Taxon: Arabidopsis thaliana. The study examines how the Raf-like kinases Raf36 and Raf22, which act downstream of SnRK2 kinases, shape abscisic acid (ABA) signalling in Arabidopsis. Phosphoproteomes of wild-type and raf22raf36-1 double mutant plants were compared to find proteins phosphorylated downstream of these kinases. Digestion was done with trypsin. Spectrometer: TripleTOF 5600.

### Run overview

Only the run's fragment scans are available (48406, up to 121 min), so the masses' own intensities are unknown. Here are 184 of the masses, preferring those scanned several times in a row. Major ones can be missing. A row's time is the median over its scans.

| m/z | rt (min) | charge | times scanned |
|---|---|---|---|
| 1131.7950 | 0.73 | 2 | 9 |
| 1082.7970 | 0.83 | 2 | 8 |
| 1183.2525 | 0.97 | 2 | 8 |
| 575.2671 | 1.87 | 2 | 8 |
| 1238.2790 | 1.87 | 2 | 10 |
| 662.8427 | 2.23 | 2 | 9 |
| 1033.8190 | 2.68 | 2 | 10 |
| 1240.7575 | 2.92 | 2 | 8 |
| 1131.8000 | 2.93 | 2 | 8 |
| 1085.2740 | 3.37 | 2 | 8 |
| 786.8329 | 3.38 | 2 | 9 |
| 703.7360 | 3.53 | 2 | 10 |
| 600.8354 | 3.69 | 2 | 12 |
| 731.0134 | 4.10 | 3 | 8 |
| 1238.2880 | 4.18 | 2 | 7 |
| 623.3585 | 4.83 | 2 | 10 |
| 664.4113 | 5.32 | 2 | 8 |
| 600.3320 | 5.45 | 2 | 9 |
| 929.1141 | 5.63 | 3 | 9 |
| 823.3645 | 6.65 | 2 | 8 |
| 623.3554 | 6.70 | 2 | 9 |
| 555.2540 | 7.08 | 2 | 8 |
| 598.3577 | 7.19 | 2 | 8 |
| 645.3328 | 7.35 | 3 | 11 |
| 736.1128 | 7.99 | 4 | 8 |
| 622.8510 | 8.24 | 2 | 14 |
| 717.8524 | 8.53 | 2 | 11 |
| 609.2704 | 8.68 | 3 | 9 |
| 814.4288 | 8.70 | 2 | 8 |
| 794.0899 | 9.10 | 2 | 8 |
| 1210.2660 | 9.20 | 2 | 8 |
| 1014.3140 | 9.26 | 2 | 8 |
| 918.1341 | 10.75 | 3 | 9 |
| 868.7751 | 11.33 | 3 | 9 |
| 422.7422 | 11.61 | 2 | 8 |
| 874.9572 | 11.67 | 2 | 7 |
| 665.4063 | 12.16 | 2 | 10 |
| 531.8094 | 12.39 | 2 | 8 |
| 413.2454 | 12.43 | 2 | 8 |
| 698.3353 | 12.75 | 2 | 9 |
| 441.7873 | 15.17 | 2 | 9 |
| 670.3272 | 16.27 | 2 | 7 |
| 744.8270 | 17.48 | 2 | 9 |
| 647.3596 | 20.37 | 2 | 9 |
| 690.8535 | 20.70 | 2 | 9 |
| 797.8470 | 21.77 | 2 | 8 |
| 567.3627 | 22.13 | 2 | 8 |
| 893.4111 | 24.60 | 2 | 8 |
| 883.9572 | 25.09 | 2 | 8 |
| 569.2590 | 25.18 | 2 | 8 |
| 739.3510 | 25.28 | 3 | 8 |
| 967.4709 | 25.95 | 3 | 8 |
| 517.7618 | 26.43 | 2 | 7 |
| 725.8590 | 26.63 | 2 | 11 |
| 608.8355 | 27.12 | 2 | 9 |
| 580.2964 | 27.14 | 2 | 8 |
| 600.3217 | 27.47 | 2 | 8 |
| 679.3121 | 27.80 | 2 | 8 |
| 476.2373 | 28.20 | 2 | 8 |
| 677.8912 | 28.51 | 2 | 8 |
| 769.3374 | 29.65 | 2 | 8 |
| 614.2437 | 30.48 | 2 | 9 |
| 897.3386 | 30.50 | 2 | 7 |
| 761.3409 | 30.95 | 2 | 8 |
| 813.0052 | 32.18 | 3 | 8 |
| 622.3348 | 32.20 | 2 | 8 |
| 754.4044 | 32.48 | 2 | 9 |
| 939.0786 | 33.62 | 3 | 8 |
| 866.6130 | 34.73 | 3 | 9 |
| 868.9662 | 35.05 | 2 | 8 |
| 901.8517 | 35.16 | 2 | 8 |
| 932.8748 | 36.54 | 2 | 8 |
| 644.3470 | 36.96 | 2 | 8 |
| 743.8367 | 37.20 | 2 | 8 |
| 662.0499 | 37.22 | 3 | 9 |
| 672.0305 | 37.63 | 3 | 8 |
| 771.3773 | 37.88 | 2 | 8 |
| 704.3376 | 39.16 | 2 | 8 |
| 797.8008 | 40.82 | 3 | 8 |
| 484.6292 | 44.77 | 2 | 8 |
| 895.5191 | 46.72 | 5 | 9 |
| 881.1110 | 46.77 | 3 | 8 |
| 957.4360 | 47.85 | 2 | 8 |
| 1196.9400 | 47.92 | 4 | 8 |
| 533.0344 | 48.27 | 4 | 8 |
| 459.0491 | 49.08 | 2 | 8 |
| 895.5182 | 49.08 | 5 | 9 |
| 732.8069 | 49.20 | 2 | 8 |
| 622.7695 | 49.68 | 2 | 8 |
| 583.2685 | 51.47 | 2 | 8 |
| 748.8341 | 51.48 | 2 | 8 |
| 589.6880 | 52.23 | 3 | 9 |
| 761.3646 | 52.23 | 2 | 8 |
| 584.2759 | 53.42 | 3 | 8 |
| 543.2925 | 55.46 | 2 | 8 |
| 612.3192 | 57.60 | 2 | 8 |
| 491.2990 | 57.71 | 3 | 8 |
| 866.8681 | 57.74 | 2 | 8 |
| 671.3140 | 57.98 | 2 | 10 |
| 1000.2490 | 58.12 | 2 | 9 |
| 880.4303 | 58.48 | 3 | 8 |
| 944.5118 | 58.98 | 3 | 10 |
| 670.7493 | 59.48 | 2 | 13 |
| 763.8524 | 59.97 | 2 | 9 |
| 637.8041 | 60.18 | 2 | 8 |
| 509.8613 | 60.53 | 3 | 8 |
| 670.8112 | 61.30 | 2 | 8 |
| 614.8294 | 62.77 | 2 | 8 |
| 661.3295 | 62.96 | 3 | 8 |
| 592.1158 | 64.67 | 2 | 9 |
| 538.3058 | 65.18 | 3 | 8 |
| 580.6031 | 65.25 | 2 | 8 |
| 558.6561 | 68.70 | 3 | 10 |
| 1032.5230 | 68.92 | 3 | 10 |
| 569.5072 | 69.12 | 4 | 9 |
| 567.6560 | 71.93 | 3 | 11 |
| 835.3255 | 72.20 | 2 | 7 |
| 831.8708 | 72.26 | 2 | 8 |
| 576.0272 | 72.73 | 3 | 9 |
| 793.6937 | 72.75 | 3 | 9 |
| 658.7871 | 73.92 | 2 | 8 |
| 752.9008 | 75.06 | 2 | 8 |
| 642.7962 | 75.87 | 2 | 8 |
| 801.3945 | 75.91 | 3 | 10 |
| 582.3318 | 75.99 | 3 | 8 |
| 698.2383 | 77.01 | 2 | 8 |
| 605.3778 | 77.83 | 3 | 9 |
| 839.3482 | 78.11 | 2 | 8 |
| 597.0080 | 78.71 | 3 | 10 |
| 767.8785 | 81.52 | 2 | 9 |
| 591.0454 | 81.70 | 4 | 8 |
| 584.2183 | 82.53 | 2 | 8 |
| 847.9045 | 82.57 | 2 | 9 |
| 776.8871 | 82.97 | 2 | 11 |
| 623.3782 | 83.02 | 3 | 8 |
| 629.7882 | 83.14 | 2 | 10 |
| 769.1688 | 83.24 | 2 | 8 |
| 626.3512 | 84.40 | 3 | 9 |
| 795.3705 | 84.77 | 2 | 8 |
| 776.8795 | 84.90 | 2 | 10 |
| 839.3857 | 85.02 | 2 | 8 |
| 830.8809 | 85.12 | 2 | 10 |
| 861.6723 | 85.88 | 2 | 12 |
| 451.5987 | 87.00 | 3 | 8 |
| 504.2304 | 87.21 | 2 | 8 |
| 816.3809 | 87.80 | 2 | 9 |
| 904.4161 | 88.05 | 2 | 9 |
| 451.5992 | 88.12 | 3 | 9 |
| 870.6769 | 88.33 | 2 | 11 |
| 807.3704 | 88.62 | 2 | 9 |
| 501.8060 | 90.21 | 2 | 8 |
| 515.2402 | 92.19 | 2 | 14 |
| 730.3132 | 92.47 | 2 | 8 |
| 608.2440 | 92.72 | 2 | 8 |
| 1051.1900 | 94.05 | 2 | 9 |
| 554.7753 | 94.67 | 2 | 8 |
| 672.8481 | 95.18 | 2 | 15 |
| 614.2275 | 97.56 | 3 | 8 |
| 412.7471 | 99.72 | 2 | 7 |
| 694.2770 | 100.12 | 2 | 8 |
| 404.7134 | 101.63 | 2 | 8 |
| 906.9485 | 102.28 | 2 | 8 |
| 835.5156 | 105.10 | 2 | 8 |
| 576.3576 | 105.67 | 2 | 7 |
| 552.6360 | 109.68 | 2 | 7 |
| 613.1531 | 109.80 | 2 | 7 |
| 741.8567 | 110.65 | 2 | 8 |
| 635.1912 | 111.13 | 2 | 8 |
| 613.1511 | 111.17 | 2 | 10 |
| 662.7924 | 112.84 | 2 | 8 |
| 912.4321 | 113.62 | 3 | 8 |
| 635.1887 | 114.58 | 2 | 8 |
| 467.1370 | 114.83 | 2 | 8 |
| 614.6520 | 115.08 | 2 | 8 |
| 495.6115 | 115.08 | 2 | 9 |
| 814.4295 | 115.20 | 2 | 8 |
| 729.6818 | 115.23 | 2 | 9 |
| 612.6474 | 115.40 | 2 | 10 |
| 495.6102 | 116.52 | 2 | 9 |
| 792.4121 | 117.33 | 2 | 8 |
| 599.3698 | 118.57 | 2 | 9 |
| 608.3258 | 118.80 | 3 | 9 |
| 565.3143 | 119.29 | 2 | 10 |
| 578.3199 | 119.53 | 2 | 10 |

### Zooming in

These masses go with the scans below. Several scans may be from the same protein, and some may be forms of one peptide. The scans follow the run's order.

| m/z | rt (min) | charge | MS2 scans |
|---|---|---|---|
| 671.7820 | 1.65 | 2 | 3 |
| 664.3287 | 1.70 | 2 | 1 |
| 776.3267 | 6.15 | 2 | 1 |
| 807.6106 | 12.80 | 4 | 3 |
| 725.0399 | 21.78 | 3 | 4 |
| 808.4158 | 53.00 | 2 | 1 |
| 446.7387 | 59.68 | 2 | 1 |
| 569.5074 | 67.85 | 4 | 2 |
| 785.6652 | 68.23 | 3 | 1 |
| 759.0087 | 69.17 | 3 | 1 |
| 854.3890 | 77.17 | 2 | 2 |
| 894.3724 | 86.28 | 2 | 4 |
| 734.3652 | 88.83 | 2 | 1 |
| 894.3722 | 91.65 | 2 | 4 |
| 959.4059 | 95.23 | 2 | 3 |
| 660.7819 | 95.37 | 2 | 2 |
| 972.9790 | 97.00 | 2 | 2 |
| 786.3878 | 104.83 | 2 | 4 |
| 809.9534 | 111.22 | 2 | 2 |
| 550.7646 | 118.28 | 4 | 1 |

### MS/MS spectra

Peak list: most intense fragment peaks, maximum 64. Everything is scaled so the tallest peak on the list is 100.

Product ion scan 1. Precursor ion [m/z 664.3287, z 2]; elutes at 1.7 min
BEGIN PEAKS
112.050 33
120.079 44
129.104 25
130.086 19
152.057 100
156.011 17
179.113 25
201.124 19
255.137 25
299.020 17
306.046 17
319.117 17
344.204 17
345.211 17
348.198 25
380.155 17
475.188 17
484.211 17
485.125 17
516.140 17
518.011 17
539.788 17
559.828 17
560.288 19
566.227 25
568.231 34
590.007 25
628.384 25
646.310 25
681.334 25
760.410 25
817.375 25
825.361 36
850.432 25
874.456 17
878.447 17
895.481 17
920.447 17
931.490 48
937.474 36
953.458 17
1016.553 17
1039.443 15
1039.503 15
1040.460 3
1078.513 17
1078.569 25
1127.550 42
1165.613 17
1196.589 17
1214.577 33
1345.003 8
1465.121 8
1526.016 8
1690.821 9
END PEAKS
Fragment assignments: y7 568.23, y8 +L 681.33, y10 +GS 825.36, y11 +K 953.46, y13 +SS 1127.55, y14 +S 1214.58, b2 +IS 201.12, b8 760.41, b10 +GG 874.46, b11 +G 931.49, b12 +F 1078.57, b12^2 539.79, b13 +S 1165.61, imm F 120.08
Shortlist: {"ISSSKGSLGGGFSSG": 0.99}

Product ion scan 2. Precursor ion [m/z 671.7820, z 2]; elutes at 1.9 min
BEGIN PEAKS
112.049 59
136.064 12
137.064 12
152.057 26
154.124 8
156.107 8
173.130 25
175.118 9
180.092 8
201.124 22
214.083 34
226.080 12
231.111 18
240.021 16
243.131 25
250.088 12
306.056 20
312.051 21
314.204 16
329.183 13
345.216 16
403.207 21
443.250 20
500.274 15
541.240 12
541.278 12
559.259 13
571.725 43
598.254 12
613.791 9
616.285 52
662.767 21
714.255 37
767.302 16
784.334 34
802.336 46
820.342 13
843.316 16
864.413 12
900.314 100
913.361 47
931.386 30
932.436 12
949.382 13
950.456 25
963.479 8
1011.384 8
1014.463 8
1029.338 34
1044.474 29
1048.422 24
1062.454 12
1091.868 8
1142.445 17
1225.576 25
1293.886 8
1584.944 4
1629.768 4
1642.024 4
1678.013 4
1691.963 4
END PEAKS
Fragment assignments: y1 +R 175.12, y5 403.21, y8 +GSS(ph) 714.26, y9 +E 843.32, y10 +G 900.31, y12 +LE 1142.45, y12^2 571.73, b2 +SL 201.12, b3 +L 314.20, b4 +E 443.25, b5 +G 500.27, y7-H3PO4 559.26, y8-H3PO4 616.29, y10-H3PO4 802.34, y11-H3PO4 931.39, y12-H3PO4 1044.47, a2 173.13, prec-H2O^2 662.77, int. LE 243.13
Shortlist: {"SLLEGEGSS(ph)GGGGR": 0.65, "SLLEGEGS(ph)SGGGGR": 0.30}
The site of the modification is ambiguous.

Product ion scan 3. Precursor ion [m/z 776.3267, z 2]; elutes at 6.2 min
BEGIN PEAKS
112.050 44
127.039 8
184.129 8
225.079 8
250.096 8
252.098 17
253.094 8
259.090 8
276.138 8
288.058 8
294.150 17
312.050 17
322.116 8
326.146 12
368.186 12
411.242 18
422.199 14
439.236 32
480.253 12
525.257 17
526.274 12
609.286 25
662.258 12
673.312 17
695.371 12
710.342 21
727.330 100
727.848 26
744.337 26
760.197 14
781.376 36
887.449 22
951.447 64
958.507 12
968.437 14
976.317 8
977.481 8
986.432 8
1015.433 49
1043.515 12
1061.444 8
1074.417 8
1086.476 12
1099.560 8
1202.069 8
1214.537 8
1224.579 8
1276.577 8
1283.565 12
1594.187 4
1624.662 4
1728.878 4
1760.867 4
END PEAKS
Fragment assignments: y2 +M(ox)K 294.15, y4 +SV 480.25, y5 +E 609.29, y6 +T 710.34, y7 +A 781.38, y9 +SM(ox) 1015.43, y10 +A 1086.48, y11 +Q 1214.54, y2-H2O 276.14, y9-CH4SO 951.45, y12-H3PO4 1283.57, b4-H3PO4 368.19, b5-H3PO4 439.24, b8-H3PO4 744.34, b11-H3PO4 1061.44, prec-H3PO4^2 727.33
Shortlist: {"LGS(ph)QASM(ox)ATESVM(ox)K": 0.99}

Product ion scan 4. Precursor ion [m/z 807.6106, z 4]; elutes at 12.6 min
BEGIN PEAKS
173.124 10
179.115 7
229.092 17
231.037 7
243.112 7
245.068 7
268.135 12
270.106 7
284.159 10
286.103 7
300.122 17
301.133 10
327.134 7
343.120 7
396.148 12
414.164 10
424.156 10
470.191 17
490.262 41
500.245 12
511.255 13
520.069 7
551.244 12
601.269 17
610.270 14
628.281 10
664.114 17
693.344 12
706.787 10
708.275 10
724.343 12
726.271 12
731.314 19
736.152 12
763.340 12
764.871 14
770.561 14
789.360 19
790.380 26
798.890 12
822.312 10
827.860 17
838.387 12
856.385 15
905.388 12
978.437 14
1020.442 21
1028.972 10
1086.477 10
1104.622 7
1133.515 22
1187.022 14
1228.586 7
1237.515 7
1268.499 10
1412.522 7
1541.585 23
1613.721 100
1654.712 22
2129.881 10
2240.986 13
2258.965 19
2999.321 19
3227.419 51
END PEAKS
Fragment assignments: y4 490.26, y6 +YH 790.38, y8 +DD 1020.44, y9 +L 1133.52, y10 +C(gsh) 1541.59, y11 +I 1654.71, y11^2 827.86, y14^2 +TTV 978.44, y15^2 +T 1028.97, y16^2 +D 1086.48, y17 +S 2258.97, y24 2999.32, b3 +GGN 229.09, b9 856.39, y17-H2O 2240.99, b8-NH3 726.27, prec 3227.42, int. PDS 300.12, int. NPD 327.13, int. NPDS 414.16
Shortlist: {"GGNPDSNTLISDTTTVIC(gsh)LDDYHSLDR": 0.40}

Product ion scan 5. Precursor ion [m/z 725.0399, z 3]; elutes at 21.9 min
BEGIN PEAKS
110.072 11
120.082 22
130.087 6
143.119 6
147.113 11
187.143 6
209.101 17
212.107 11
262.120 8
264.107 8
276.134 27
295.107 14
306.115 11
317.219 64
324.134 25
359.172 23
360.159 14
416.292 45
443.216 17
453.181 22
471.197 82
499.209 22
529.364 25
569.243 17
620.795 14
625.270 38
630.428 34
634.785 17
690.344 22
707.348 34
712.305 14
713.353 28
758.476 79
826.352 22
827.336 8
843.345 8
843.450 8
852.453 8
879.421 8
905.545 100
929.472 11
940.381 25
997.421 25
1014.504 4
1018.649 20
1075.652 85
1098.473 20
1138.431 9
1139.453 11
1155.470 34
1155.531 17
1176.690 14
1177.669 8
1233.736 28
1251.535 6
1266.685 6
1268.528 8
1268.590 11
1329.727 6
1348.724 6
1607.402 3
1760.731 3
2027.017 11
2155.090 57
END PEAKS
Fragment assignments: y1 +K 147.11, y3 +GL 317.22, y4 +V 416.29, y5 +I 529.36, y6 +T 630.43, y7 +Q 758.48, y8 +F 905.55, y9 +L 1018.65, y10 +G 1075.65, y11 +T 1176.69, y12 +G 1233.74, b2 +HA 209.10, b3 +D 324.13, b4 +F 471.20, b6 +PG 625.27, b7 +S 712.31, b8 +N 826.35, b9 +N 940.38, b10 +G 997.42, b10^2 499.21, b11 +T 1098.47, b12 +G 1155.47, b13 +L 1268.59, b13^2 634.79, b17^2 879.42, b20 +VGL 2027.02, y1-NH3 130.09, y13-H2O 1329.73, y17-NH3^2 843.45, b3-H2O 306.12, b4-H2O 453.18, b12-H2O^2 569.24, b13-NH3 1251.54, int. FQ 276.13, imm H 110.07, imm F 120.08
Shortlist: {"HADFPGSNNGTGLFQTIVGLK": 0.99}

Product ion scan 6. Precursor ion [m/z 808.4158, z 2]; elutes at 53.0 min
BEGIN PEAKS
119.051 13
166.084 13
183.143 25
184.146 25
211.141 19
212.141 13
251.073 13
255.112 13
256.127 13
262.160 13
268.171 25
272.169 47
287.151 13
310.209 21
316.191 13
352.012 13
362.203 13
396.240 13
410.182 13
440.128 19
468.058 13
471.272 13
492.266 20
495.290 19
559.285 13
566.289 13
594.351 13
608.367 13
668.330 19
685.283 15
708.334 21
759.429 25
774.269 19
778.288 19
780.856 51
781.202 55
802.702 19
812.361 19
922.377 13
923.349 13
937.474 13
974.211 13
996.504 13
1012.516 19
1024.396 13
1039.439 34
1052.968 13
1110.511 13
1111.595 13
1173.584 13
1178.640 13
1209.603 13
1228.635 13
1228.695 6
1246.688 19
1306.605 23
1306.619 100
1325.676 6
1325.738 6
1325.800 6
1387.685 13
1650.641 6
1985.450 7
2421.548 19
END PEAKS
Fragment assignments: y2 +PR 272.17, y9 1039.44, y10 +A 1110.51, y12 +PV 1306.62, b2 +LP 211.14, b3 +V 310.21, y8-H2O 922.38, y8-NH3 923.35, y10-H3PO4 1012.52, y11-H3PO4 1111.60, y13-H2O 1387.69, b13-H3PO4 1246.69, prec-H3PO4^2 759.43, int. PVAVQ 495.29
Shortlist: {"LPVPVAVQAQSSS(ph)PR": 0.80, "LPVPVAVQAQS(ph)SSPR": 0.05, "LPVPVAVQAQSS(ph)SPR": 0.05}
The site of the modification is ambiguous.

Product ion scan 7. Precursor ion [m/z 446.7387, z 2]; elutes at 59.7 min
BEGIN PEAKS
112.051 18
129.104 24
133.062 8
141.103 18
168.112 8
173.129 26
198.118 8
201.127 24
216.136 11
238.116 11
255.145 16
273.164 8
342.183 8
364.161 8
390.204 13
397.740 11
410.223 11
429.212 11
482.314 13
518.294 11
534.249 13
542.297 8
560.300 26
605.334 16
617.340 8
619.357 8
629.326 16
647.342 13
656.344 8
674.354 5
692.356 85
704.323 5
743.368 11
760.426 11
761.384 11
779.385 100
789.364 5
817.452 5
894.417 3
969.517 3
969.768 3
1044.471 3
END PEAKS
Against scan 1, this peptide measures about 435.18 Da lighter. The peaks in common include that scan's b2 and b8. Shifted by that mass: scan 1's y13 to 692.36 (y8 here), y14 to 779.39 (y9 here).
Fragment assignments: y2 +GG 133.06, y5 +GSL 390.20, y6 +K 518.29, y7 +S 605.33, y8 +S 692.36, y9 +S 779.39, b2 +IS 201.13, b6 560.30, b7 +S 647.34, b8 +L 760.43, b9 +G 817.45, y8-H2O 674.35, y9-H2O 761.38, b6-H2O 542.30, b7-H2O 629.33, a2 173.13, int. SK 216.14
Shortlist: {"ISSSKGSLGG": 0.99}

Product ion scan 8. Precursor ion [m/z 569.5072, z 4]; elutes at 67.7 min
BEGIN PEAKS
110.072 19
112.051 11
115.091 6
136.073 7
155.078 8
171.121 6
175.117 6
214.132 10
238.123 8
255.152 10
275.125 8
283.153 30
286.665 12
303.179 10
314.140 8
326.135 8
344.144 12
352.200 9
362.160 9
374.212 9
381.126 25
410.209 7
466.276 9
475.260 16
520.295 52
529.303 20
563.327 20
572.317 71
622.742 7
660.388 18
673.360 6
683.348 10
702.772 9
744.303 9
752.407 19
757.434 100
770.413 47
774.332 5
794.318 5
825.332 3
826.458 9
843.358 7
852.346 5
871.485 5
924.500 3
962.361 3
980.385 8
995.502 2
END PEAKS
Fragment assignments: y1 +R 175.12, y3 +GA 303.18, y4 +A 374.21, y5 +T 475.26, y6 +P 572.32, y6^2 286.67, y7 +T 673.36, y8 +P 770.41, b3 +HSH 362.16, b13^2 702.77, b16^2 +TPT 852.35, y8-H2O 752.41, y10-H2O 924.50, b3-H2O 344.14, b11-H2O^2 622.74, b14-H2O^2 744.30, imm H 110.07
Shortlist: {"HSHHHSSST(ph)PSAATPTPTAGAR": 0.30, "HSHHHS(ph)SSTPSAATPTPTAGAR": 0.15, "HSHHHSSS(ph)TPSAATPTPTAGAR": 0.15, "HSHHHSS(ph)STPSAATPTPTAGAR": 0.10}
The site of the modification is ambiguous.

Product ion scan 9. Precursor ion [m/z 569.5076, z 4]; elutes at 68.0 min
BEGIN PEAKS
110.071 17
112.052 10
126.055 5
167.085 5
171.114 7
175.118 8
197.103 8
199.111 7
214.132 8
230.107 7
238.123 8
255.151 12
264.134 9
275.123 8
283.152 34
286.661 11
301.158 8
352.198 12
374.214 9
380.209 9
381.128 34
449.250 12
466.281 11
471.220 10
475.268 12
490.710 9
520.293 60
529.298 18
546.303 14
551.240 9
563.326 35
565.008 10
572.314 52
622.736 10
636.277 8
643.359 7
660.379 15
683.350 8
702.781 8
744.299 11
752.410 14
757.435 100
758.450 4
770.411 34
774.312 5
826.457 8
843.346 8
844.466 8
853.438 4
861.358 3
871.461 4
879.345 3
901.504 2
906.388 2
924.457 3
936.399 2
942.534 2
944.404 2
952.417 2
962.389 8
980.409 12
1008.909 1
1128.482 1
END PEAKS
Fragment assignments: y1 +R 175.12, y4 +AGA 374.21, y5 +T 475.27, y6 +P 572.31, y6^2 286.66, y8 +PT 770.41, y9 +T 871.46, b5 636.28, b13^2 702.78, y8-H2O 752.41, y9-H2O 853.44, b8-H2O 879.35, b9-H3PO4 980.41, b9-H3PO4^2 490.71, b11-H2O^2 622.74, b14-H2O^2 744.30, b16-H2O^2 843.35, a2 197.10, prec-H2O^4 565.01, imm H 110.07
Shortlist: {"HSHHHSSST(ph)PSAATPTPTAGAR": 0.25, "HSHHHS(ph)SSTPSAATPTPTAGAR": 0.20, "HSHHHSS(ph)STPSAATPTPTAGAR": 0.15, "HSHHHSSS(ph)TPSAATPTPTAGAR": 0.15}
The site of the modification is ambiguous.

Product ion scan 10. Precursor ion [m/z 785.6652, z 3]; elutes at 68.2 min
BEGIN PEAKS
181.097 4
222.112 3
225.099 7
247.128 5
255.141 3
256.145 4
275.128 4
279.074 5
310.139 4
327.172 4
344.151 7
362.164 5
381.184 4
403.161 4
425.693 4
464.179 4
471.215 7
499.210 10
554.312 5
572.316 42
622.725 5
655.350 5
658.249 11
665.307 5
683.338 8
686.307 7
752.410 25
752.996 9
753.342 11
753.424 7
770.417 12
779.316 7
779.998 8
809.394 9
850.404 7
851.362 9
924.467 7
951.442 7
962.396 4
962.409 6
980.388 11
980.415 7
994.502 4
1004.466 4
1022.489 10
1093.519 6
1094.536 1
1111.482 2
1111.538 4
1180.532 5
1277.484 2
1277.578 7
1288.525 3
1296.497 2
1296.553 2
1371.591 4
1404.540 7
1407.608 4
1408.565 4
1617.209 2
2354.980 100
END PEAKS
Fragment assignments: y6 572.32, y7 +T(ph) 753.34, y8^2 +P 425.69, y9 +T 951.44, y11 +AA 1093.52, y12 +S 1180.53, y13 +P 1277.58, b2 +HS 225.10, b4 +HH 499.21, b13 1404.54, y6-H2O 554.31, y7-H3PO4 655.35, y8-H3PO4 752.41, y10-H2O 1004.47, y17-H2O^2 851.36, b3-H2O 344.15, b9-H3PO4 980.42, b11-H2O^2 622.73, b12-H2O^2 658.25, b14-H3PO4 1407.61, prec-H3PO4^3 753.00, prec-NH3^3 780.00, prec 2354.98, int. HH-CO 247.13, int. HH 275.13, int. T(ph)P 279.07
Shortlist: {"HSHHHSSST(ph)PSAATPT(ph)PTAGAR": 0.30, "HSHHHS(ph)SSTPSAATPT(ph)PTAGAR": 0.20, "HSHHHSSS(ph)TPSAATPT(ph)PTAGAR": 0.15, "HSHHHSS(ph)STPSAATPT(ph)PTAGAR": 0.15}
The site of the modification is ambiguous.

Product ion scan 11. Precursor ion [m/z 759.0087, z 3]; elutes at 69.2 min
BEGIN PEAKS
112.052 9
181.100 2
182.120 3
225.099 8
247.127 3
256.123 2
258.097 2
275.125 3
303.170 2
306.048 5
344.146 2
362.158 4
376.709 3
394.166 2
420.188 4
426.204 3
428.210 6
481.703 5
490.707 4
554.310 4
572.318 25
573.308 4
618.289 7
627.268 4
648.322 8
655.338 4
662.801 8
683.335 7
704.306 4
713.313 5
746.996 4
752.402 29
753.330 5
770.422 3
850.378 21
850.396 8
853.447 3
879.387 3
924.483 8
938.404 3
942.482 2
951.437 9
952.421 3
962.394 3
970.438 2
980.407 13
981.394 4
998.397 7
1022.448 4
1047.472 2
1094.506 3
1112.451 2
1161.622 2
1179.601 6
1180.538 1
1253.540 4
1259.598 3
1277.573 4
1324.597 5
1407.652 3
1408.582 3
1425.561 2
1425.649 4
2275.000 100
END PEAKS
Fragment assignments: y6 572.32, y7 +T(ph) 753.33, y8 +P 850.38, y9 +T 951.44, y10 +A 1022.45, y12 +SA 1180.54, y13 +P 1277.57, b2 +HS 225.10, b3 +H 362.16, b12 1253.54, b12^2 627.27, b13 +A 1324.60, b13^2 662.80, b14 +T 1425.65, b14^2 713.31, y6-H2O 554.31, y8-H3PO4 752.40, y8-H3PO4^2 376.71, y9-H3PO4 853.45, y10-H3PO4 924.48, y13-H3PO4 1179.60, y13-H2O 1259.60, b3-H2O 344.15, b9-H2O 980.41, b9-H2O^2 490.71, b14-H2O^2 704.31, prec 2275.00, int. HH 275.13
Shortlist: {"HSHHHSSSTPSAATPT(ph)PTAGAR": 0.90}

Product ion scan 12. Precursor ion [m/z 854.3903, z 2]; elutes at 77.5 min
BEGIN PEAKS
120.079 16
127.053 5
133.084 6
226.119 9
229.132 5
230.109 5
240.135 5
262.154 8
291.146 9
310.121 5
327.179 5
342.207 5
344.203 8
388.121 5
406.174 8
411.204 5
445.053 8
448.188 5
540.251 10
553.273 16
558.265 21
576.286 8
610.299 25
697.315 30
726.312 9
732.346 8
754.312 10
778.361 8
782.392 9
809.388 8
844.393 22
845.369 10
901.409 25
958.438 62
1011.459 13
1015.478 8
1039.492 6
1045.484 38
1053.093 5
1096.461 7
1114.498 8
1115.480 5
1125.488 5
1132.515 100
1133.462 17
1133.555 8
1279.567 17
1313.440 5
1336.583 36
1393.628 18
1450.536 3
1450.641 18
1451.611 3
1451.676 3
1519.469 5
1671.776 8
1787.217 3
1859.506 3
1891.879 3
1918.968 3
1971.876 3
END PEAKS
Fragment assignments: y2 +SR 262.15, y5 +GSF 553.27, y6 +G 610.30, y7 +S 697.32, y8 +F 844.39, y9 +G 901.41, y10 +G 958.44, y11 +S 1045.48, y12 +S 1132.52, y13 +F 1279.57, y14 +G 1336.58, y15 +G 1393.63, y16 +G 1450.64, b7 576.29, b12 1011.46, y12-H2O 1114.50, y12-NH3 1115.48, b3-H2O 240.14, b6-H2O 411.20, b7-H2O 558.27, prec-H2O^2 845.37, imm F 120.08
Shortlist: {"GSLGGGFSSGGFSGGSFSR": 0.99}

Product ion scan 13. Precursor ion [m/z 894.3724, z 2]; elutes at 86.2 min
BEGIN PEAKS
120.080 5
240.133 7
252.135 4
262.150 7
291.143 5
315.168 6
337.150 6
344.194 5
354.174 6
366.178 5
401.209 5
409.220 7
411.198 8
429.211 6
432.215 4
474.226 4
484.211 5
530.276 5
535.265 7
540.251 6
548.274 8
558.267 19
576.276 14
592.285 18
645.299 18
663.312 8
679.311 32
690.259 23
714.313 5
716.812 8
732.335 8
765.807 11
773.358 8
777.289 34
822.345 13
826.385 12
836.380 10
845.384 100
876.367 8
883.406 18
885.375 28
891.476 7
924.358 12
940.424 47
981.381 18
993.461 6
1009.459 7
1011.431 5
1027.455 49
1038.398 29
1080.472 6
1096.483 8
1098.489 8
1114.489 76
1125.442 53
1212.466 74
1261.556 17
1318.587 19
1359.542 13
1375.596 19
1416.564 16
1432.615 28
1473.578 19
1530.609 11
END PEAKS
Against scan 12, the neutral mass is about 79.96 Da heavier. The peaks in common include that scan's b7 and y2. Shifted by that mass: that scan's y6 to 690.26, y7 to 777.29, y8 to 924.36, y9 to 981.38, y10 to 1038.40.
Fragment assignments: y2 +SR 262.15, y3 +F 409.22, y6 +GGS(ph) 690.26, y7 +S 777.29, y8 +F 924.36, y9 +G 981.38, y10 +G 1038.40, y11 +S 1125.44, y12 +S 1212.47, y13 +F 1359.54, y14 +G 1416.56, y15 +G 1473.58, y16 +G 1530.61, y16^2 765.81, y17^2 +L 822.35, b4 315.17, b6 +GG 429.21, b7 +F 576.28, b8 +S 663.31, b13 1098.49, y5-H3PO4 535.27, y6-H3PO4 592.29, y7-H3PO4 679.31, y8-H3PO4 826.39, y9-H3PO4 883.41, y10-H3PO4 940.42, y11-H3PO4 1027.46, y12-H3PO4 1114.49, y13-H3PO4 1261.56, y14-H3PO4 1318.59, y15-H3PO4 1375.60, y16-H3PO4 1432.62, y16-H3PO4^2 716.81, y17-H3PO4^2 773.36, b3-H2O 240.13, b5-H2O 354.17, b6-H2O 411.20, b7-H2O 558.27, b8-H2O 645.30, b9-H2O 732.34, b12-H2O 993.46, b13-H2O 1080.47, prec-H3PO4^2 845.38, prec-H2O^2 885.38, imm F 120.08
Shortlist: {"GSLGGGFSSGGFSGGS(ph)FSR": 0.98}

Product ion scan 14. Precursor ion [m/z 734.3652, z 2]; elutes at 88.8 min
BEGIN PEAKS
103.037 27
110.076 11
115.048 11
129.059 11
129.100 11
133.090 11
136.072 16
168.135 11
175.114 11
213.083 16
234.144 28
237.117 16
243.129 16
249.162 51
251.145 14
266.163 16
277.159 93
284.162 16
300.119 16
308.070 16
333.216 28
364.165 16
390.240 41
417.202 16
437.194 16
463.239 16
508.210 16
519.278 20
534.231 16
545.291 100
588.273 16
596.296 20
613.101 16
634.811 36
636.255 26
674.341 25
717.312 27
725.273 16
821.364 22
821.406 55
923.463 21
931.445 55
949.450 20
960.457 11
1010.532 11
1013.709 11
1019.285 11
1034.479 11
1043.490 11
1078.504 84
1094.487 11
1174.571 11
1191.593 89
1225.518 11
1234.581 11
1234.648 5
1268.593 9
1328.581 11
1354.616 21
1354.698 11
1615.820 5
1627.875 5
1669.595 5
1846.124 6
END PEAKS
Fragment assignments: y2 +SK 234.14, y3 +V 333.22, y5 +PD 545.29, y6 +E 674.34, y7 +F 821.41, y8 +Q 949.45, y9 +E 1078.50, y10 +I 1191.59, y10^2 596.30, b2 +IY 277.16, b3 +I 390.24, b4 +E 519.28, b7 +QFE 923.46, b10 +PDV 1234.58, y8-H2O 931.45, y10-NH3 1174.57, a2 249.16
Shortlist: {"IYIEQFEPDVSK": 0.90}

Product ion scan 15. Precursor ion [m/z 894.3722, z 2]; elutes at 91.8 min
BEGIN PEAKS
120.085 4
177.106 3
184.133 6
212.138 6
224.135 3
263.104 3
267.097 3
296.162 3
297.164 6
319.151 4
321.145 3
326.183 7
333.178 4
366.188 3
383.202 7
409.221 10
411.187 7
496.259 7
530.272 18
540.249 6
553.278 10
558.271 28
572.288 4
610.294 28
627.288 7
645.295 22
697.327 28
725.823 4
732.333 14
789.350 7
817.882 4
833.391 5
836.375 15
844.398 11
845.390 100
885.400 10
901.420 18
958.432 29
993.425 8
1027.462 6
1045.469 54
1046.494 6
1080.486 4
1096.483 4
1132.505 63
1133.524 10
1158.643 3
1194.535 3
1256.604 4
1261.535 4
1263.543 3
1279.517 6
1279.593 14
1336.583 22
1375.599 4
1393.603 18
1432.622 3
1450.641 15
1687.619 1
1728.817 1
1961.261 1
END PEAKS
Compared with scan 12, this peptide measures about 79.96 Da heavier. Recurring here: scan 12's y9, y10, y11, y12, y13, y14, y15 and y16.
Fragment assignments: y3 +FSR 409.22, y4 +S 496.26, y5 +G 553.28, y6 +G 610.29, y7 +S 697.33, y8 +F 844.40, y9 +G 901.42, y10 +G 958.43, y11 +S 1045.47, y12 +S 1132.51, y13 +F 1279.59, y14 +G 1336.58, y15 +G 1393.60, y16 +G 1450.64, y16^2 725.82, y11-H2O 1027.46, y15-H2O 1375.60, y16-H2O 1432.62, b7-H3PO4 558.27, b8-H3PO4 645.30, b9-H3PO4 732.33, b10-H3PO4 789.35, b13-H3PO4 1080.49, b15-H3PO4 1194.54, prec-H3PO4^2 845.39
Shortlist: {"GS(ph)LGGGFSSGGFSGGSFSR": 0.99}

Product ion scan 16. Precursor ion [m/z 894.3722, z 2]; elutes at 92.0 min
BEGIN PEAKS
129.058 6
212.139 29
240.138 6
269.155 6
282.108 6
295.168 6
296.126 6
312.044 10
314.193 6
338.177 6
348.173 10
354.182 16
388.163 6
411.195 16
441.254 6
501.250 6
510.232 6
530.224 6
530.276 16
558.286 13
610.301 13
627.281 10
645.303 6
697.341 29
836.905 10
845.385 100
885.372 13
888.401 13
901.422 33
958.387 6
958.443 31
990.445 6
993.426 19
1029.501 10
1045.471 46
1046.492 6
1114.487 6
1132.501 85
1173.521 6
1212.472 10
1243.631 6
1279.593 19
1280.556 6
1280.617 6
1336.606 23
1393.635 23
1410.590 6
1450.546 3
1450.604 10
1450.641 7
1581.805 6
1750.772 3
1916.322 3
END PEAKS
The same precursor as scan 15 and at about the same time. The peaks in common include scan 15's y7, y9, y10, y11, y12, y13, y14 and y16.
Fragment assignments: y6 610.30, y7 +S 697.34, y9 +GF 901.42, y10 +G 958.44, y11 +S 1045.47, y12 +S 1132.50, y13 +F 1279.59, y14 +G 1336.61, y15 +G 1393.64, y16 +G 1450.64, y12-H2O 1114.49, b3-H3PO4 240.14, b5-H3PO4 354.18, b6-H3PO4 411.20, b8-H3PO4 645.30, b12-H3PO4 993.43, prec-H3PO4^2 845.39, prec-H2O^2 885.37
Shortlist: {"GS(ph)LGGGFSSGGFSGGSFSR": 0.99}

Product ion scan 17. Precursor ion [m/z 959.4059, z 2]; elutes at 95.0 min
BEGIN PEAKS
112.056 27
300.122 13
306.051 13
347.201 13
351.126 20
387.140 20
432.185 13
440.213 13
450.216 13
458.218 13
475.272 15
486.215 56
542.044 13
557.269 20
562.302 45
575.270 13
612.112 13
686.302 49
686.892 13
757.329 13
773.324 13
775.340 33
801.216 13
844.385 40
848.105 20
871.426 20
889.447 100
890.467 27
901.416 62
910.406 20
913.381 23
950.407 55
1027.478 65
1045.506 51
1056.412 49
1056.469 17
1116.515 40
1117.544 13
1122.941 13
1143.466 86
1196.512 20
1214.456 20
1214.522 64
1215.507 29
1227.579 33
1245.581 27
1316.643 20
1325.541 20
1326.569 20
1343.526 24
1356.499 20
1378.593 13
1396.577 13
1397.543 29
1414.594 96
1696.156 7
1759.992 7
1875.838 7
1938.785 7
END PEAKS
Fragment assignments: y3 +ATR 347.20, y4 +Q 475.27, y5 +S 562.30, y8 +PTE 889.45, y10 +SS(ph) 1143.47, y11 +A 1214.52, y12 +E 1343.53, y13 +A 1414.59, y14^2 +V 757.33, b6 575.27, b8 +EA 775.34, b13 1356.50, y8-H2O 871.43, y10-H3PO4 1045.51, y11-H3PO4 1116.52, y11-H2O 1196.51, y12-H3PO4 1245.58, y12-H2O 1325.54, y13-H2O 1396.58, y13-NH3 1397.54, b3-H2O 300.12, b5-H2O 486.22, b7-H2O 686.30, b9-H2O 844.39, prec-H3PO4^2 910.41, prec-H2O^2 950.41
Shortlist: {"ETSSVAEASS(ph)PTESQATR": 0.90, "ETSSVAEAS(ph)SPTESQATR": 0.05}
The site of the modification is ambiguous.

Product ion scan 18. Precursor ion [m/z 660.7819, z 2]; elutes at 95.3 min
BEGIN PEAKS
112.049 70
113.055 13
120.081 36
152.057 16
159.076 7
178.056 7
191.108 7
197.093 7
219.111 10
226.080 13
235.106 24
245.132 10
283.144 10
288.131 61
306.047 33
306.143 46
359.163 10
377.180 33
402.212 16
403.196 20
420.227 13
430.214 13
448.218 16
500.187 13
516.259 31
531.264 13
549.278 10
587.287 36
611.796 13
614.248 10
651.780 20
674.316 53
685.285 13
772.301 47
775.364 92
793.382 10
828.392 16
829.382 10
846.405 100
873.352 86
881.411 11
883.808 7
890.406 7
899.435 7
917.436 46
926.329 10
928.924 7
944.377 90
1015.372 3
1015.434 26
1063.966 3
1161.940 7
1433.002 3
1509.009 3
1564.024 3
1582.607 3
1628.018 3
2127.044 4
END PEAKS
Fragment assignments: y4 500.19, y7 +SAN 772.30, y8 +T 873.35, y9 +A 944.38, y10 +A 1015.43, b2 +AS 159.08, b3 +F 306.14, b4 +A 377.18, b5 +A 448.22, y4-H3PO4 402.21, y5-H3PO4 516.26, y6-H3PO4 587.29, y7-H3PO4 674.32, y8-H3PO4 775.36, y9-H3PO4 846.41, y10-H3PO4 917.44, b3-H2O 288.13, b5-H2O 430.21, b6-H2O 531.26, b10-H2O 890.41, prec-H3PO4^2 611.80, prec-H2O^2 651.78, int. FA 219.11, int. SF 235.11, imm F 120.08
Shortlist: {"ASFAATSANSAS(ph)R": 0.85, "ASFAATSANS(ph)ASR": 0.15}
The site of the modification is ambiguous.

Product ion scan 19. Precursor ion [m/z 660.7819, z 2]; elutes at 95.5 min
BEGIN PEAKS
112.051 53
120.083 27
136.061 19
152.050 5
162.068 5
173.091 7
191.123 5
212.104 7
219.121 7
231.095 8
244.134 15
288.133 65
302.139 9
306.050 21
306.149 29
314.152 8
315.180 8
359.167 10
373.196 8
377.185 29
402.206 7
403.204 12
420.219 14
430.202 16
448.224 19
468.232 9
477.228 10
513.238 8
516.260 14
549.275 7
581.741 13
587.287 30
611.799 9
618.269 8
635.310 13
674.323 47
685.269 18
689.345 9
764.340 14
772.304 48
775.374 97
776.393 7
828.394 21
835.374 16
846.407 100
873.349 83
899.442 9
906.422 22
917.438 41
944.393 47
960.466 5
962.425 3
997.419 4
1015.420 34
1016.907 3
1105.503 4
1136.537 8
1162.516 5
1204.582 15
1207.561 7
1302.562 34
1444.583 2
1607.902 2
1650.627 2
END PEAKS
The same precursor as scan 18 and at about the same time. Recurring here: scan 18's b3, b4, b5, y7, y8, y9 and y10.
Fragment assignments: y6 685.27, y7 +S 772.30, y8 +T 873.35, y9 +A 944.39, y10 +A 1015.42, y11 +F 1162.52, y11^2 581.74, b3 +ASF 306.15, b4 +A 377.19, b5 +A 448.22, b6 +T 549.28, y3-H3PO4 315.18, y4-H3PO4 402.21, y5-H3PO4 516.26, y6-H3PO4 587.29, y7-H3PO4 674.32, y8-H3PO4 775.37, y9-H3PO4 846.41, y10-H3PO4 917.44, y10-H2O 997.42, b3-H2O 288.13, b4-H2O 359.17, b5-H2O 430.20, b11-NH3 962.43, prec-H3PO4^2 611.80, imm F 120.08
Shortlist: {"ASFAATSANSAS(ph)R": 0.85, "ASFAATSANS(ph)ASR": 0.10}
The site of the modification is ambiguous.

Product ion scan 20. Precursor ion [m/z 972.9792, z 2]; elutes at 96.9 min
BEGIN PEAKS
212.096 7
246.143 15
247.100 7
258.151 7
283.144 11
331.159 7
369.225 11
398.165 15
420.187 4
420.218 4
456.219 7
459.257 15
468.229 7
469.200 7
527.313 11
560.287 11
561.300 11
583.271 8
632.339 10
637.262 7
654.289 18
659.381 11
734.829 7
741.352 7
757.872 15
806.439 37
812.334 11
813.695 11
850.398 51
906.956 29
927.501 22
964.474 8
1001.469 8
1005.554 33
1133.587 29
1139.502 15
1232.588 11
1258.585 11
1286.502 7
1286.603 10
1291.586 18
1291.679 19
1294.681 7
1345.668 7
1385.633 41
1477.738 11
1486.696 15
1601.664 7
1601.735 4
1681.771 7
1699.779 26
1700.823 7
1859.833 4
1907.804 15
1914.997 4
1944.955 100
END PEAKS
Fragment assignments: y2 +IN 246.14, y4 +NV 459.26, y6 +VT 659.38, y7 +F 806.44, y9 +QA 1005.55, y10 +Q 1133.59, y12 +SA 1291.68, y14 +DA 1477.74, b3 +ANP 283.14, b5 +NA 468.23, b7 +DA 654.29, b12 1139.50, b14 +FV 1385.63, b15 +T 1486.70, b17 +NV 1699.78, y13-NH3 1345.67, b7-NH3 637.26, b17-H2O 1681.77, prec-NH3^2 964.47, prec 1944.96, int. PNAD 398.17
Shortlist: {"ANPNADASAQQAFVTNVIN": 0.99}

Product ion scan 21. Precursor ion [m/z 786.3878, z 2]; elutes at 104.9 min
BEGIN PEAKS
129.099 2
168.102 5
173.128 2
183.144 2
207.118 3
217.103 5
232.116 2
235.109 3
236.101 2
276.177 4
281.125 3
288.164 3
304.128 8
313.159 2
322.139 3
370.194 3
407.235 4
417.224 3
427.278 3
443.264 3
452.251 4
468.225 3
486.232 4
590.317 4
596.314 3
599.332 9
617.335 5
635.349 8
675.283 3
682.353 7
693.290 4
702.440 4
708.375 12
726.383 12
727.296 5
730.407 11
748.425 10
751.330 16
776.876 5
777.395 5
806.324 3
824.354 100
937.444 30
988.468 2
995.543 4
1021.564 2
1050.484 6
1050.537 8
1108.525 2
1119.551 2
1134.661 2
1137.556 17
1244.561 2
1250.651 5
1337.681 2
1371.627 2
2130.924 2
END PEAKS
Fragment assignments: y6 727.30, y7 +P 824.35, y8 +L 937.44, y9 +L 1050.54, y10 +S 1137.56, y11 +L 1250.65, y12 +S 1337.68, b2 +FS 235.11, b3 +S 322.14, b6 +LSL 635.35, b7 +L 748.43, y7-H3PO4 726.38, y10-H2O 1119.55, b3-H2O 304.13, b6-H2O 617.34, b7-H2O 730.41, a2 207.12, prec-H2O^2 777.40
Shortlist: {"FSSLSLLPSQTS(ph)PK": 0.75, "FSSLSLLPSQT(ph)SPK": 0.15, "FSSLSLLPS(ph)QTSPK": 0.10}
The site of the modification is ambiguous.

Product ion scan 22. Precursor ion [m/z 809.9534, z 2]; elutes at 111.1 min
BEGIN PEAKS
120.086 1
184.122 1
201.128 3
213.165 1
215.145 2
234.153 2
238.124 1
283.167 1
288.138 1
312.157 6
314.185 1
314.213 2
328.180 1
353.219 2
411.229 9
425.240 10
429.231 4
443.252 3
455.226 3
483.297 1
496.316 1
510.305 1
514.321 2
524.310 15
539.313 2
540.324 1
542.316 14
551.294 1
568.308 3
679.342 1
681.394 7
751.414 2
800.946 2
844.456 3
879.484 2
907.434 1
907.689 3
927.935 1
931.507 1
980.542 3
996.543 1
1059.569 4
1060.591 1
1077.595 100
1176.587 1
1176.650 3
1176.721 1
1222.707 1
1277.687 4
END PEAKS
Fragment assignments: y8 879.48, y9 +T 980.54, y10 +P 1077.60, y11 +V 1176.65, y12 +T 1277.69, b4 443.25, b5 +V 542.32, b10 996.54, b12 +II 1222.71, y10-H2O 1059.57, b4-H2O 425.24, b5-H2O 524.31, a3 314.21, a5 514.32, prec-H2O^2 800.95, int. DITV 429.23, int. PTGAQ 455.23, int. PTGAQI 568.31
Shortlist: {"IDITVPTGAQIIYSK": 0.99}

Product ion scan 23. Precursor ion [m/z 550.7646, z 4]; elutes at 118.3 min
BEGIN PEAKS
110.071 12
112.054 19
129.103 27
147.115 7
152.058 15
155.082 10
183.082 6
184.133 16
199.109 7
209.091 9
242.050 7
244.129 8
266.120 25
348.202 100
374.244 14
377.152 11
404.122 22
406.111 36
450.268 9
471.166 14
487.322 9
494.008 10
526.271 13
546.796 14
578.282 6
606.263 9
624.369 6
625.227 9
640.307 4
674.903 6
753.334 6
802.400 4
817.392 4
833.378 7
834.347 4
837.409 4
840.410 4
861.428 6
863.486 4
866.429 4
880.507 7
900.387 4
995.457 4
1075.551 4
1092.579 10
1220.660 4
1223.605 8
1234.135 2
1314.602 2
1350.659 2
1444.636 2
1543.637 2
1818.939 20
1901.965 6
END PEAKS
Fragment assignments: y1 +K 147.12, y3 +NL 374.24, y4 +I 487.32, y8 880.51, y10 +PD 1092.58, y10^2 546.80, y11 +K 1220.66, y12^3 +K 450.27, y15^2 +EED 861.43, y16 +P 1818.94, y1-H2O 129.10, y8-NH3 863.49, y10-NH3 1075.55, y17-H3PO4 1901.97, prec-H3PO4^4 526.27, int. PDQGAH 606.26, imm H 110.07
Shortlist: {"(ac)-SAT(ph)PEEDKKPDQGAHINLK": 0.50, "(ac)-S(ph)ATPEEDKKPDQGAHINLK": 0.45}
The site of the modification is ambiguous.

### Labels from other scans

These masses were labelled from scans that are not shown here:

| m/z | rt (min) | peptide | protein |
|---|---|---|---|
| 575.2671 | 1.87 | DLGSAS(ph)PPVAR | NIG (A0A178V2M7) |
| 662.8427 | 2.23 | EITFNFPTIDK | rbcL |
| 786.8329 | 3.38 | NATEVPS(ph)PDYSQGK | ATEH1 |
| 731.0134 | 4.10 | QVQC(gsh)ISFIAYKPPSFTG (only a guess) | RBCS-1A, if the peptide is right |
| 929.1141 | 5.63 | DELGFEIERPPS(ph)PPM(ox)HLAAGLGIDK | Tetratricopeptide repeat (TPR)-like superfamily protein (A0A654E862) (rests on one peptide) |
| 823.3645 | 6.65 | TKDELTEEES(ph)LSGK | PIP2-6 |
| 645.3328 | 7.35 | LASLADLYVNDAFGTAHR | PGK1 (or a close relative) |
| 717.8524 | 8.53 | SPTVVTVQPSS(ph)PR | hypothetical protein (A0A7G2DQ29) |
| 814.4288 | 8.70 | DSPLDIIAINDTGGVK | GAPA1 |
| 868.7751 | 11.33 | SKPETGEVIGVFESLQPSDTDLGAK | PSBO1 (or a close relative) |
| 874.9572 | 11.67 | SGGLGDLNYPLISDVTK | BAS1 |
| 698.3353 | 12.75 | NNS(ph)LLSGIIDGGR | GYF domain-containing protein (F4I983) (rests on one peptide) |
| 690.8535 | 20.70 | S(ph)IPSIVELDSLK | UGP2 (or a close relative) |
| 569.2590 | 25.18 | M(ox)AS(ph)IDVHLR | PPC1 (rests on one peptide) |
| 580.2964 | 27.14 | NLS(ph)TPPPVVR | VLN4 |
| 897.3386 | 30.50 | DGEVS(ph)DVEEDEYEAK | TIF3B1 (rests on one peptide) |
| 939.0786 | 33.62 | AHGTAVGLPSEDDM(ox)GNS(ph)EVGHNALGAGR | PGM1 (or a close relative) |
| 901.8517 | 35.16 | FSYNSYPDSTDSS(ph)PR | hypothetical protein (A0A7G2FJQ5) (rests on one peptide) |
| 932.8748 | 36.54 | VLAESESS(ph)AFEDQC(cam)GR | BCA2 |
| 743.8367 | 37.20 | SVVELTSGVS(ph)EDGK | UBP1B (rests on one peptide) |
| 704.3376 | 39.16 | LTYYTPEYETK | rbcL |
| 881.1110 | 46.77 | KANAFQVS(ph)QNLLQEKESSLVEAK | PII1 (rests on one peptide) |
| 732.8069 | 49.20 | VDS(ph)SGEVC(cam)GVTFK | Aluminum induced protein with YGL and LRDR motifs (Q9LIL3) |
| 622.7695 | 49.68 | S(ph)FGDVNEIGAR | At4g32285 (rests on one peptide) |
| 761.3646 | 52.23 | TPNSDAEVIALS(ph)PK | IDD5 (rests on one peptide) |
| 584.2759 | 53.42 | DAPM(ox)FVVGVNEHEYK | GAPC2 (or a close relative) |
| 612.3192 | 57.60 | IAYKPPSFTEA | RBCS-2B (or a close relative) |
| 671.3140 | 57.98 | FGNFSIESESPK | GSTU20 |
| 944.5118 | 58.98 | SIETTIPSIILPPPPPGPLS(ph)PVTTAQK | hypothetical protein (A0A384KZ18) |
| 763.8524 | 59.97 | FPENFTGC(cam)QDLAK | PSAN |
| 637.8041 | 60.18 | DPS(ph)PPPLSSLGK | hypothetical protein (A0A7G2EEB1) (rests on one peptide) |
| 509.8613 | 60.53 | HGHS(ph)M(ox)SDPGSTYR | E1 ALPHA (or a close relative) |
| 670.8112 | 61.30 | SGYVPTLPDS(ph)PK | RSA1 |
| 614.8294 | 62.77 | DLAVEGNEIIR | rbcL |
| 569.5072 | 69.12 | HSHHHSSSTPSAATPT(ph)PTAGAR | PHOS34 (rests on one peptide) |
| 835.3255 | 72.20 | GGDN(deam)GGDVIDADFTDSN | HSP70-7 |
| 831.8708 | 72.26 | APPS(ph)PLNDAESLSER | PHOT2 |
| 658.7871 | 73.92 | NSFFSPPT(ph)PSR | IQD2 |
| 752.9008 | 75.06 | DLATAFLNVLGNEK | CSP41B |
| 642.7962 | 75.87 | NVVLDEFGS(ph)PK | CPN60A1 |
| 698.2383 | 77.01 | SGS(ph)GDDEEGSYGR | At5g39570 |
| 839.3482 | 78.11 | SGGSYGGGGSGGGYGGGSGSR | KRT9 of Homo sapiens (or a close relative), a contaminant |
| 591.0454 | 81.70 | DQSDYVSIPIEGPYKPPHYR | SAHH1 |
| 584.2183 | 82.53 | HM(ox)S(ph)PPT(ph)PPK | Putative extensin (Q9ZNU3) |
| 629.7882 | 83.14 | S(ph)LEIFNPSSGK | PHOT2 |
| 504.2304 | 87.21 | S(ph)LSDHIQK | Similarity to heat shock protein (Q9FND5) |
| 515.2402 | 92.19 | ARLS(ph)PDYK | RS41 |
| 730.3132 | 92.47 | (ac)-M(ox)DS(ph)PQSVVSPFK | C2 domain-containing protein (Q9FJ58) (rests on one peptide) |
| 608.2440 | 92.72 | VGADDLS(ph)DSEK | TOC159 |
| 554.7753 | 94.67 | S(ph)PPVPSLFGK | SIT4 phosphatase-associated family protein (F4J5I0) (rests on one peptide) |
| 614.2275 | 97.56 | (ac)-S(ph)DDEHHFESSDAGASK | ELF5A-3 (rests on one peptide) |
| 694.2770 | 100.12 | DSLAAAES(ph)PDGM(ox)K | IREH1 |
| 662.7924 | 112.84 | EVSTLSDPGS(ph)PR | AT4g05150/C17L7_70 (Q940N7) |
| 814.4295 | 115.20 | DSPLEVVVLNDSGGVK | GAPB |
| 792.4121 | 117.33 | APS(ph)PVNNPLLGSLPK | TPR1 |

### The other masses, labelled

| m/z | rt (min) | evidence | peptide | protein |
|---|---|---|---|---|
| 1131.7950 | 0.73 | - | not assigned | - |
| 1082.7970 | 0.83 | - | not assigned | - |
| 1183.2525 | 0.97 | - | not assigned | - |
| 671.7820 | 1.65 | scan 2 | SLLEGEGSS(ph)GGGGR (site uncertain) | KRT10 of Homo sapiens (or a close relative), a contaminant |
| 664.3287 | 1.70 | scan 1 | ISSSKGSLGGGFSSG | KRT10 of Homo sapiens (or a close relative), a contaminant |
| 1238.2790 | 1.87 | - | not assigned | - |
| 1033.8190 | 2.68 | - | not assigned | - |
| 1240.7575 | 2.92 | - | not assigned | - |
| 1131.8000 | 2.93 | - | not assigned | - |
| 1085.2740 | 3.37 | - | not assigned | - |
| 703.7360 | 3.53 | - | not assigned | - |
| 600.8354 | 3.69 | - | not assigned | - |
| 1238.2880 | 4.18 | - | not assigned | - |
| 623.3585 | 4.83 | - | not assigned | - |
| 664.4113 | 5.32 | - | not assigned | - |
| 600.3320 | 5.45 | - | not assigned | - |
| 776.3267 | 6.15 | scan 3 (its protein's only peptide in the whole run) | LGS(ph)QASM(ox)ATESVM(ox)K | DEGP7 (rests on one peptide) |
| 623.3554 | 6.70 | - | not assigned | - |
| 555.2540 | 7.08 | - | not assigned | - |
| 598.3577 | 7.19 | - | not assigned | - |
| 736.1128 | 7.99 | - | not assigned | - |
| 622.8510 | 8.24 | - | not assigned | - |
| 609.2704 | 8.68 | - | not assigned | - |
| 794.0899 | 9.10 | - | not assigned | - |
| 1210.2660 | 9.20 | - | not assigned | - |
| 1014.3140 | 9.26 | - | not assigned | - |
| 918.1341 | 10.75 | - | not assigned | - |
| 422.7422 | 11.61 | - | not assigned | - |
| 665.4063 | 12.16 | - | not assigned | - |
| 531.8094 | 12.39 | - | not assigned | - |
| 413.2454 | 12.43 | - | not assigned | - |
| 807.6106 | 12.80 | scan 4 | GGNPDSNTLISDTTTVIC(gsh)LDDYHSLDR (only a guess) | At1g32060, if the peptide is right |
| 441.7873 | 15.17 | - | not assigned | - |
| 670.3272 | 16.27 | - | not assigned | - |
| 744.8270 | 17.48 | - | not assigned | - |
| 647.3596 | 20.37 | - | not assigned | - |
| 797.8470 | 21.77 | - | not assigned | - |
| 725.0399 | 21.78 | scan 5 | HADFPGSNNGTGLFQTIVGLK | At1g32060 |
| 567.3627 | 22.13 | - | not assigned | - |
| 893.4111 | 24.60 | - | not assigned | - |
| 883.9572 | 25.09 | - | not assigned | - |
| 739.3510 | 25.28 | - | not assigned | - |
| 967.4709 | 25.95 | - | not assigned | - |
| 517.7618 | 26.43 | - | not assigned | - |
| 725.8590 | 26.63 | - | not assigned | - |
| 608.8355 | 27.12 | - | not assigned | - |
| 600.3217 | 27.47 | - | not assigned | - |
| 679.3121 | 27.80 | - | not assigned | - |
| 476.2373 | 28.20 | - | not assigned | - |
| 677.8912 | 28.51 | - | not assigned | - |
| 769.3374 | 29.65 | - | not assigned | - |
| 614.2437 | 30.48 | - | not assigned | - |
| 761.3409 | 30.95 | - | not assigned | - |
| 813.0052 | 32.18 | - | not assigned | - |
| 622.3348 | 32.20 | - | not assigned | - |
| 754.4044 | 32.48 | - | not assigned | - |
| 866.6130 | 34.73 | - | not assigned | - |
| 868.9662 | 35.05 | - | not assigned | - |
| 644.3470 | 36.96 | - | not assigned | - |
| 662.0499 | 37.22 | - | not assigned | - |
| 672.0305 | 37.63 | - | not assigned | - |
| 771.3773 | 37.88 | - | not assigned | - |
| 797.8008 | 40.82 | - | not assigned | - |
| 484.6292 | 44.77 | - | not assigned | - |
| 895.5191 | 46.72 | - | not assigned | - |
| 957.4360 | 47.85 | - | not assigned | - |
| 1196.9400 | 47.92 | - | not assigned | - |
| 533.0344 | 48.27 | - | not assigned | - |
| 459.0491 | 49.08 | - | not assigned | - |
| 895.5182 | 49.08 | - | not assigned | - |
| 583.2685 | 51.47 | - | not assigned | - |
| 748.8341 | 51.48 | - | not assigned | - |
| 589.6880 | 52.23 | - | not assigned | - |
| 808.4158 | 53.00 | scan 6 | LPVPVAVQAQSSS(ph)PR (site uncertain) | Hydroxyproline-rich glycoprotein family protein (A0A178UME8) |
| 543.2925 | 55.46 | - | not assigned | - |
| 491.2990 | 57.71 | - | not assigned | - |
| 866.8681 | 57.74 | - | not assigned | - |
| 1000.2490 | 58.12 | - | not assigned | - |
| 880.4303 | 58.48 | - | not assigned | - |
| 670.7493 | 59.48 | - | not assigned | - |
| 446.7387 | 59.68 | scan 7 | ISSSKGSLGG | KRT10 of Homo sapiens (or a close relative), a contaminant |
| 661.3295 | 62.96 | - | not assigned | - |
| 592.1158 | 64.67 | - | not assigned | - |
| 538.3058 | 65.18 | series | probably an ethoxylated polymer, one of a series with steps of C2H4O | - |
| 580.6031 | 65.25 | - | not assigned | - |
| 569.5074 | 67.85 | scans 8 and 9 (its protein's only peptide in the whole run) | HSHHHSSST(ph)PSAATPTPTAGAR (only a guess) | PHOS34, if the peptide is right (rests on one peptide) |
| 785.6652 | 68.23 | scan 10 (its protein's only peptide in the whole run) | HSHHHSSST(ph)PSAATPT(ph)PTAGAR (site uncertain) | PHOS34 (rests on one peptide) |
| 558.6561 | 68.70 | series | probably an ethoxylated polymer, one of a series with steps of C2H4O | - |
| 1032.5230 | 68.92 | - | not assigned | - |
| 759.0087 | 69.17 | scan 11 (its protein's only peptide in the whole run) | HSHHHSSSTPSAATPT(ph)PTAGAR | PHOS34 (rests on one peptide) |
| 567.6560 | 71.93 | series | probably an ethoxylated polymer, one of a series with steps of C2H4O | - |
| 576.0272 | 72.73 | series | probably an ethoxylated polymer, one of a series with steps of C2H4O | - |
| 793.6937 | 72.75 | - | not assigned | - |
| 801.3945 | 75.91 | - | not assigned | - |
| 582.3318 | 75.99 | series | probably an ethoxylated polymer, one of a series with steps of C2H4O | - |
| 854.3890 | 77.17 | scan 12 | GSLGGGFSSGGFSGGSFSR | KRT10 of Homo sapiens (or a close relative), a contaminant |
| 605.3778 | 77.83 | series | probably an ethoxylated polymer, one of a series with steps of C2H4O | - |
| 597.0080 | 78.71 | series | probably an ethoxylated polymer, one of a series with steps of C2H4O | - |
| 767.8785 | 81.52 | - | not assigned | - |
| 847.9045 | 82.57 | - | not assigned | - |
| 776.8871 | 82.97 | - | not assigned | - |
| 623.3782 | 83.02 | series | probably an ethoxylated polymer, one of a series with steps of C2H4O | - |
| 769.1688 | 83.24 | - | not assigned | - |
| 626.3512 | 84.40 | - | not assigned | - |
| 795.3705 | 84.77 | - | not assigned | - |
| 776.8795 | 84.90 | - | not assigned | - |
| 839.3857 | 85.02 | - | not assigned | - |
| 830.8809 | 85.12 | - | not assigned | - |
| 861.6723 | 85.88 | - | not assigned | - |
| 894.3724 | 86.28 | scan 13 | GSLGGGFSSGGFSGGS(ph)FSR | KRT10 of Homo sapiens (or a close relative), a contaminant |
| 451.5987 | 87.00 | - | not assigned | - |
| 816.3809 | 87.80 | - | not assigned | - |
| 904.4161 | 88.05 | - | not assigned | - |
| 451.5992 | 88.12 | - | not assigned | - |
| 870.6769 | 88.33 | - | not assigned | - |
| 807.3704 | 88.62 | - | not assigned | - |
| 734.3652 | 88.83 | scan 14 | IYIEQFEPDVSK | PGMP |
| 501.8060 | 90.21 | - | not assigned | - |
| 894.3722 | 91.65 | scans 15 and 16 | GS(ph)LGGGFSSGGFSGGSFSR | KRT10 of Homo sapiens (or a close relative), a contaminant |
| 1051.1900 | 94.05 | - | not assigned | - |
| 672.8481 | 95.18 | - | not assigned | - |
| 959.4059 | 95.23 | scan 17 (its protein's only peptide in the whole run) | ETSSVAEASS(ph)PTESQATR (site uncertain) | At1g75190 (Q9FRL0) (rests on one peptide) |
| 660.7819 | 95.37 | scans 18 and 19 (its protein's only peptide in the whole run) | ASFAATSANSAS(ph)R (site uncertain) | SLY1 (rests on one peptide) |
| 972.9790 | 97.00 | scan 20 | ANPNADASAQQAFVTNVIN | ESM1 |
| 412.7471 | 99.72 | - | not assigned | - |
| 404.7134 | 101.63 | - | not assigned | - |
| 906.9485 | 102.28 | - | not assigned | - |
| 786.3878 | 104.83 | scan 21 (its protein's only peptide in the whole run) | FSSLSLLPSQTS(ph)PK (site uncertain) | MKP1 (rests on one peptide) |
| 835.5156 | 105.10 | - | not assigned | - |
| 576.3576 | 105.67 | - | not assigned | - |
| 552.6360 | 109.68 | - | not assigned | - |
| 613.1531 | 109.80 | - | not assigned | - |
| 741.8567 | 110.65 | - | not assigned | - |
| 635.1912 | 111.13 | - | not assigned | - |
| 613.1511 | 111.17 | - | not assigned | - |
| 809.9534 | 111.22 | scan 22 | IDITVPTGAQIIYSK | CPN20 |
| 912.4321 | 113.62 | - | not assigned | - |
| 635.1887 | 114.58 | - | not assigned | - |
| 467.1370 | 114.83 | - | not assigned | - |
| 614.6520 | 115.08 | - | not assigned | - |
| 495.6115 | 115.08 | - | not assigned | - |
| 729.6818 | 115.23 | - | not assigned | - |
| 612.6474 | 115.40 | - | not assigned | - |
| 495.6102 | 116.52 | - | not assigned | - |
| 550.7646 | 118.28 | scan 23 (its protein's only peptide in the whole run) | (ac)-SAT(ph)PEEDKKPDQGAHINLK (site uncertain) | SUMO2 (rests on one peptide) |
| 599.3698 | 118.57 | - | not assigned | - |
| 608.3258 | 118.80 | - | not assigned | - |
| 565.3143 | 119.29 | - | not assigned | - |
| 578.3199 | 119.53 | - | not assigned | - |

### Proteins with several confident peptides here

- Scans 1, 2, 7, 12, 13, 15 and 16: 4 peptides of Keratin, type I cytoskeletal 10 (KRT10, P13645, Homo sapiens), a common contaminant. These scans cover residues 36-59 and 451-464 of its 584 residues.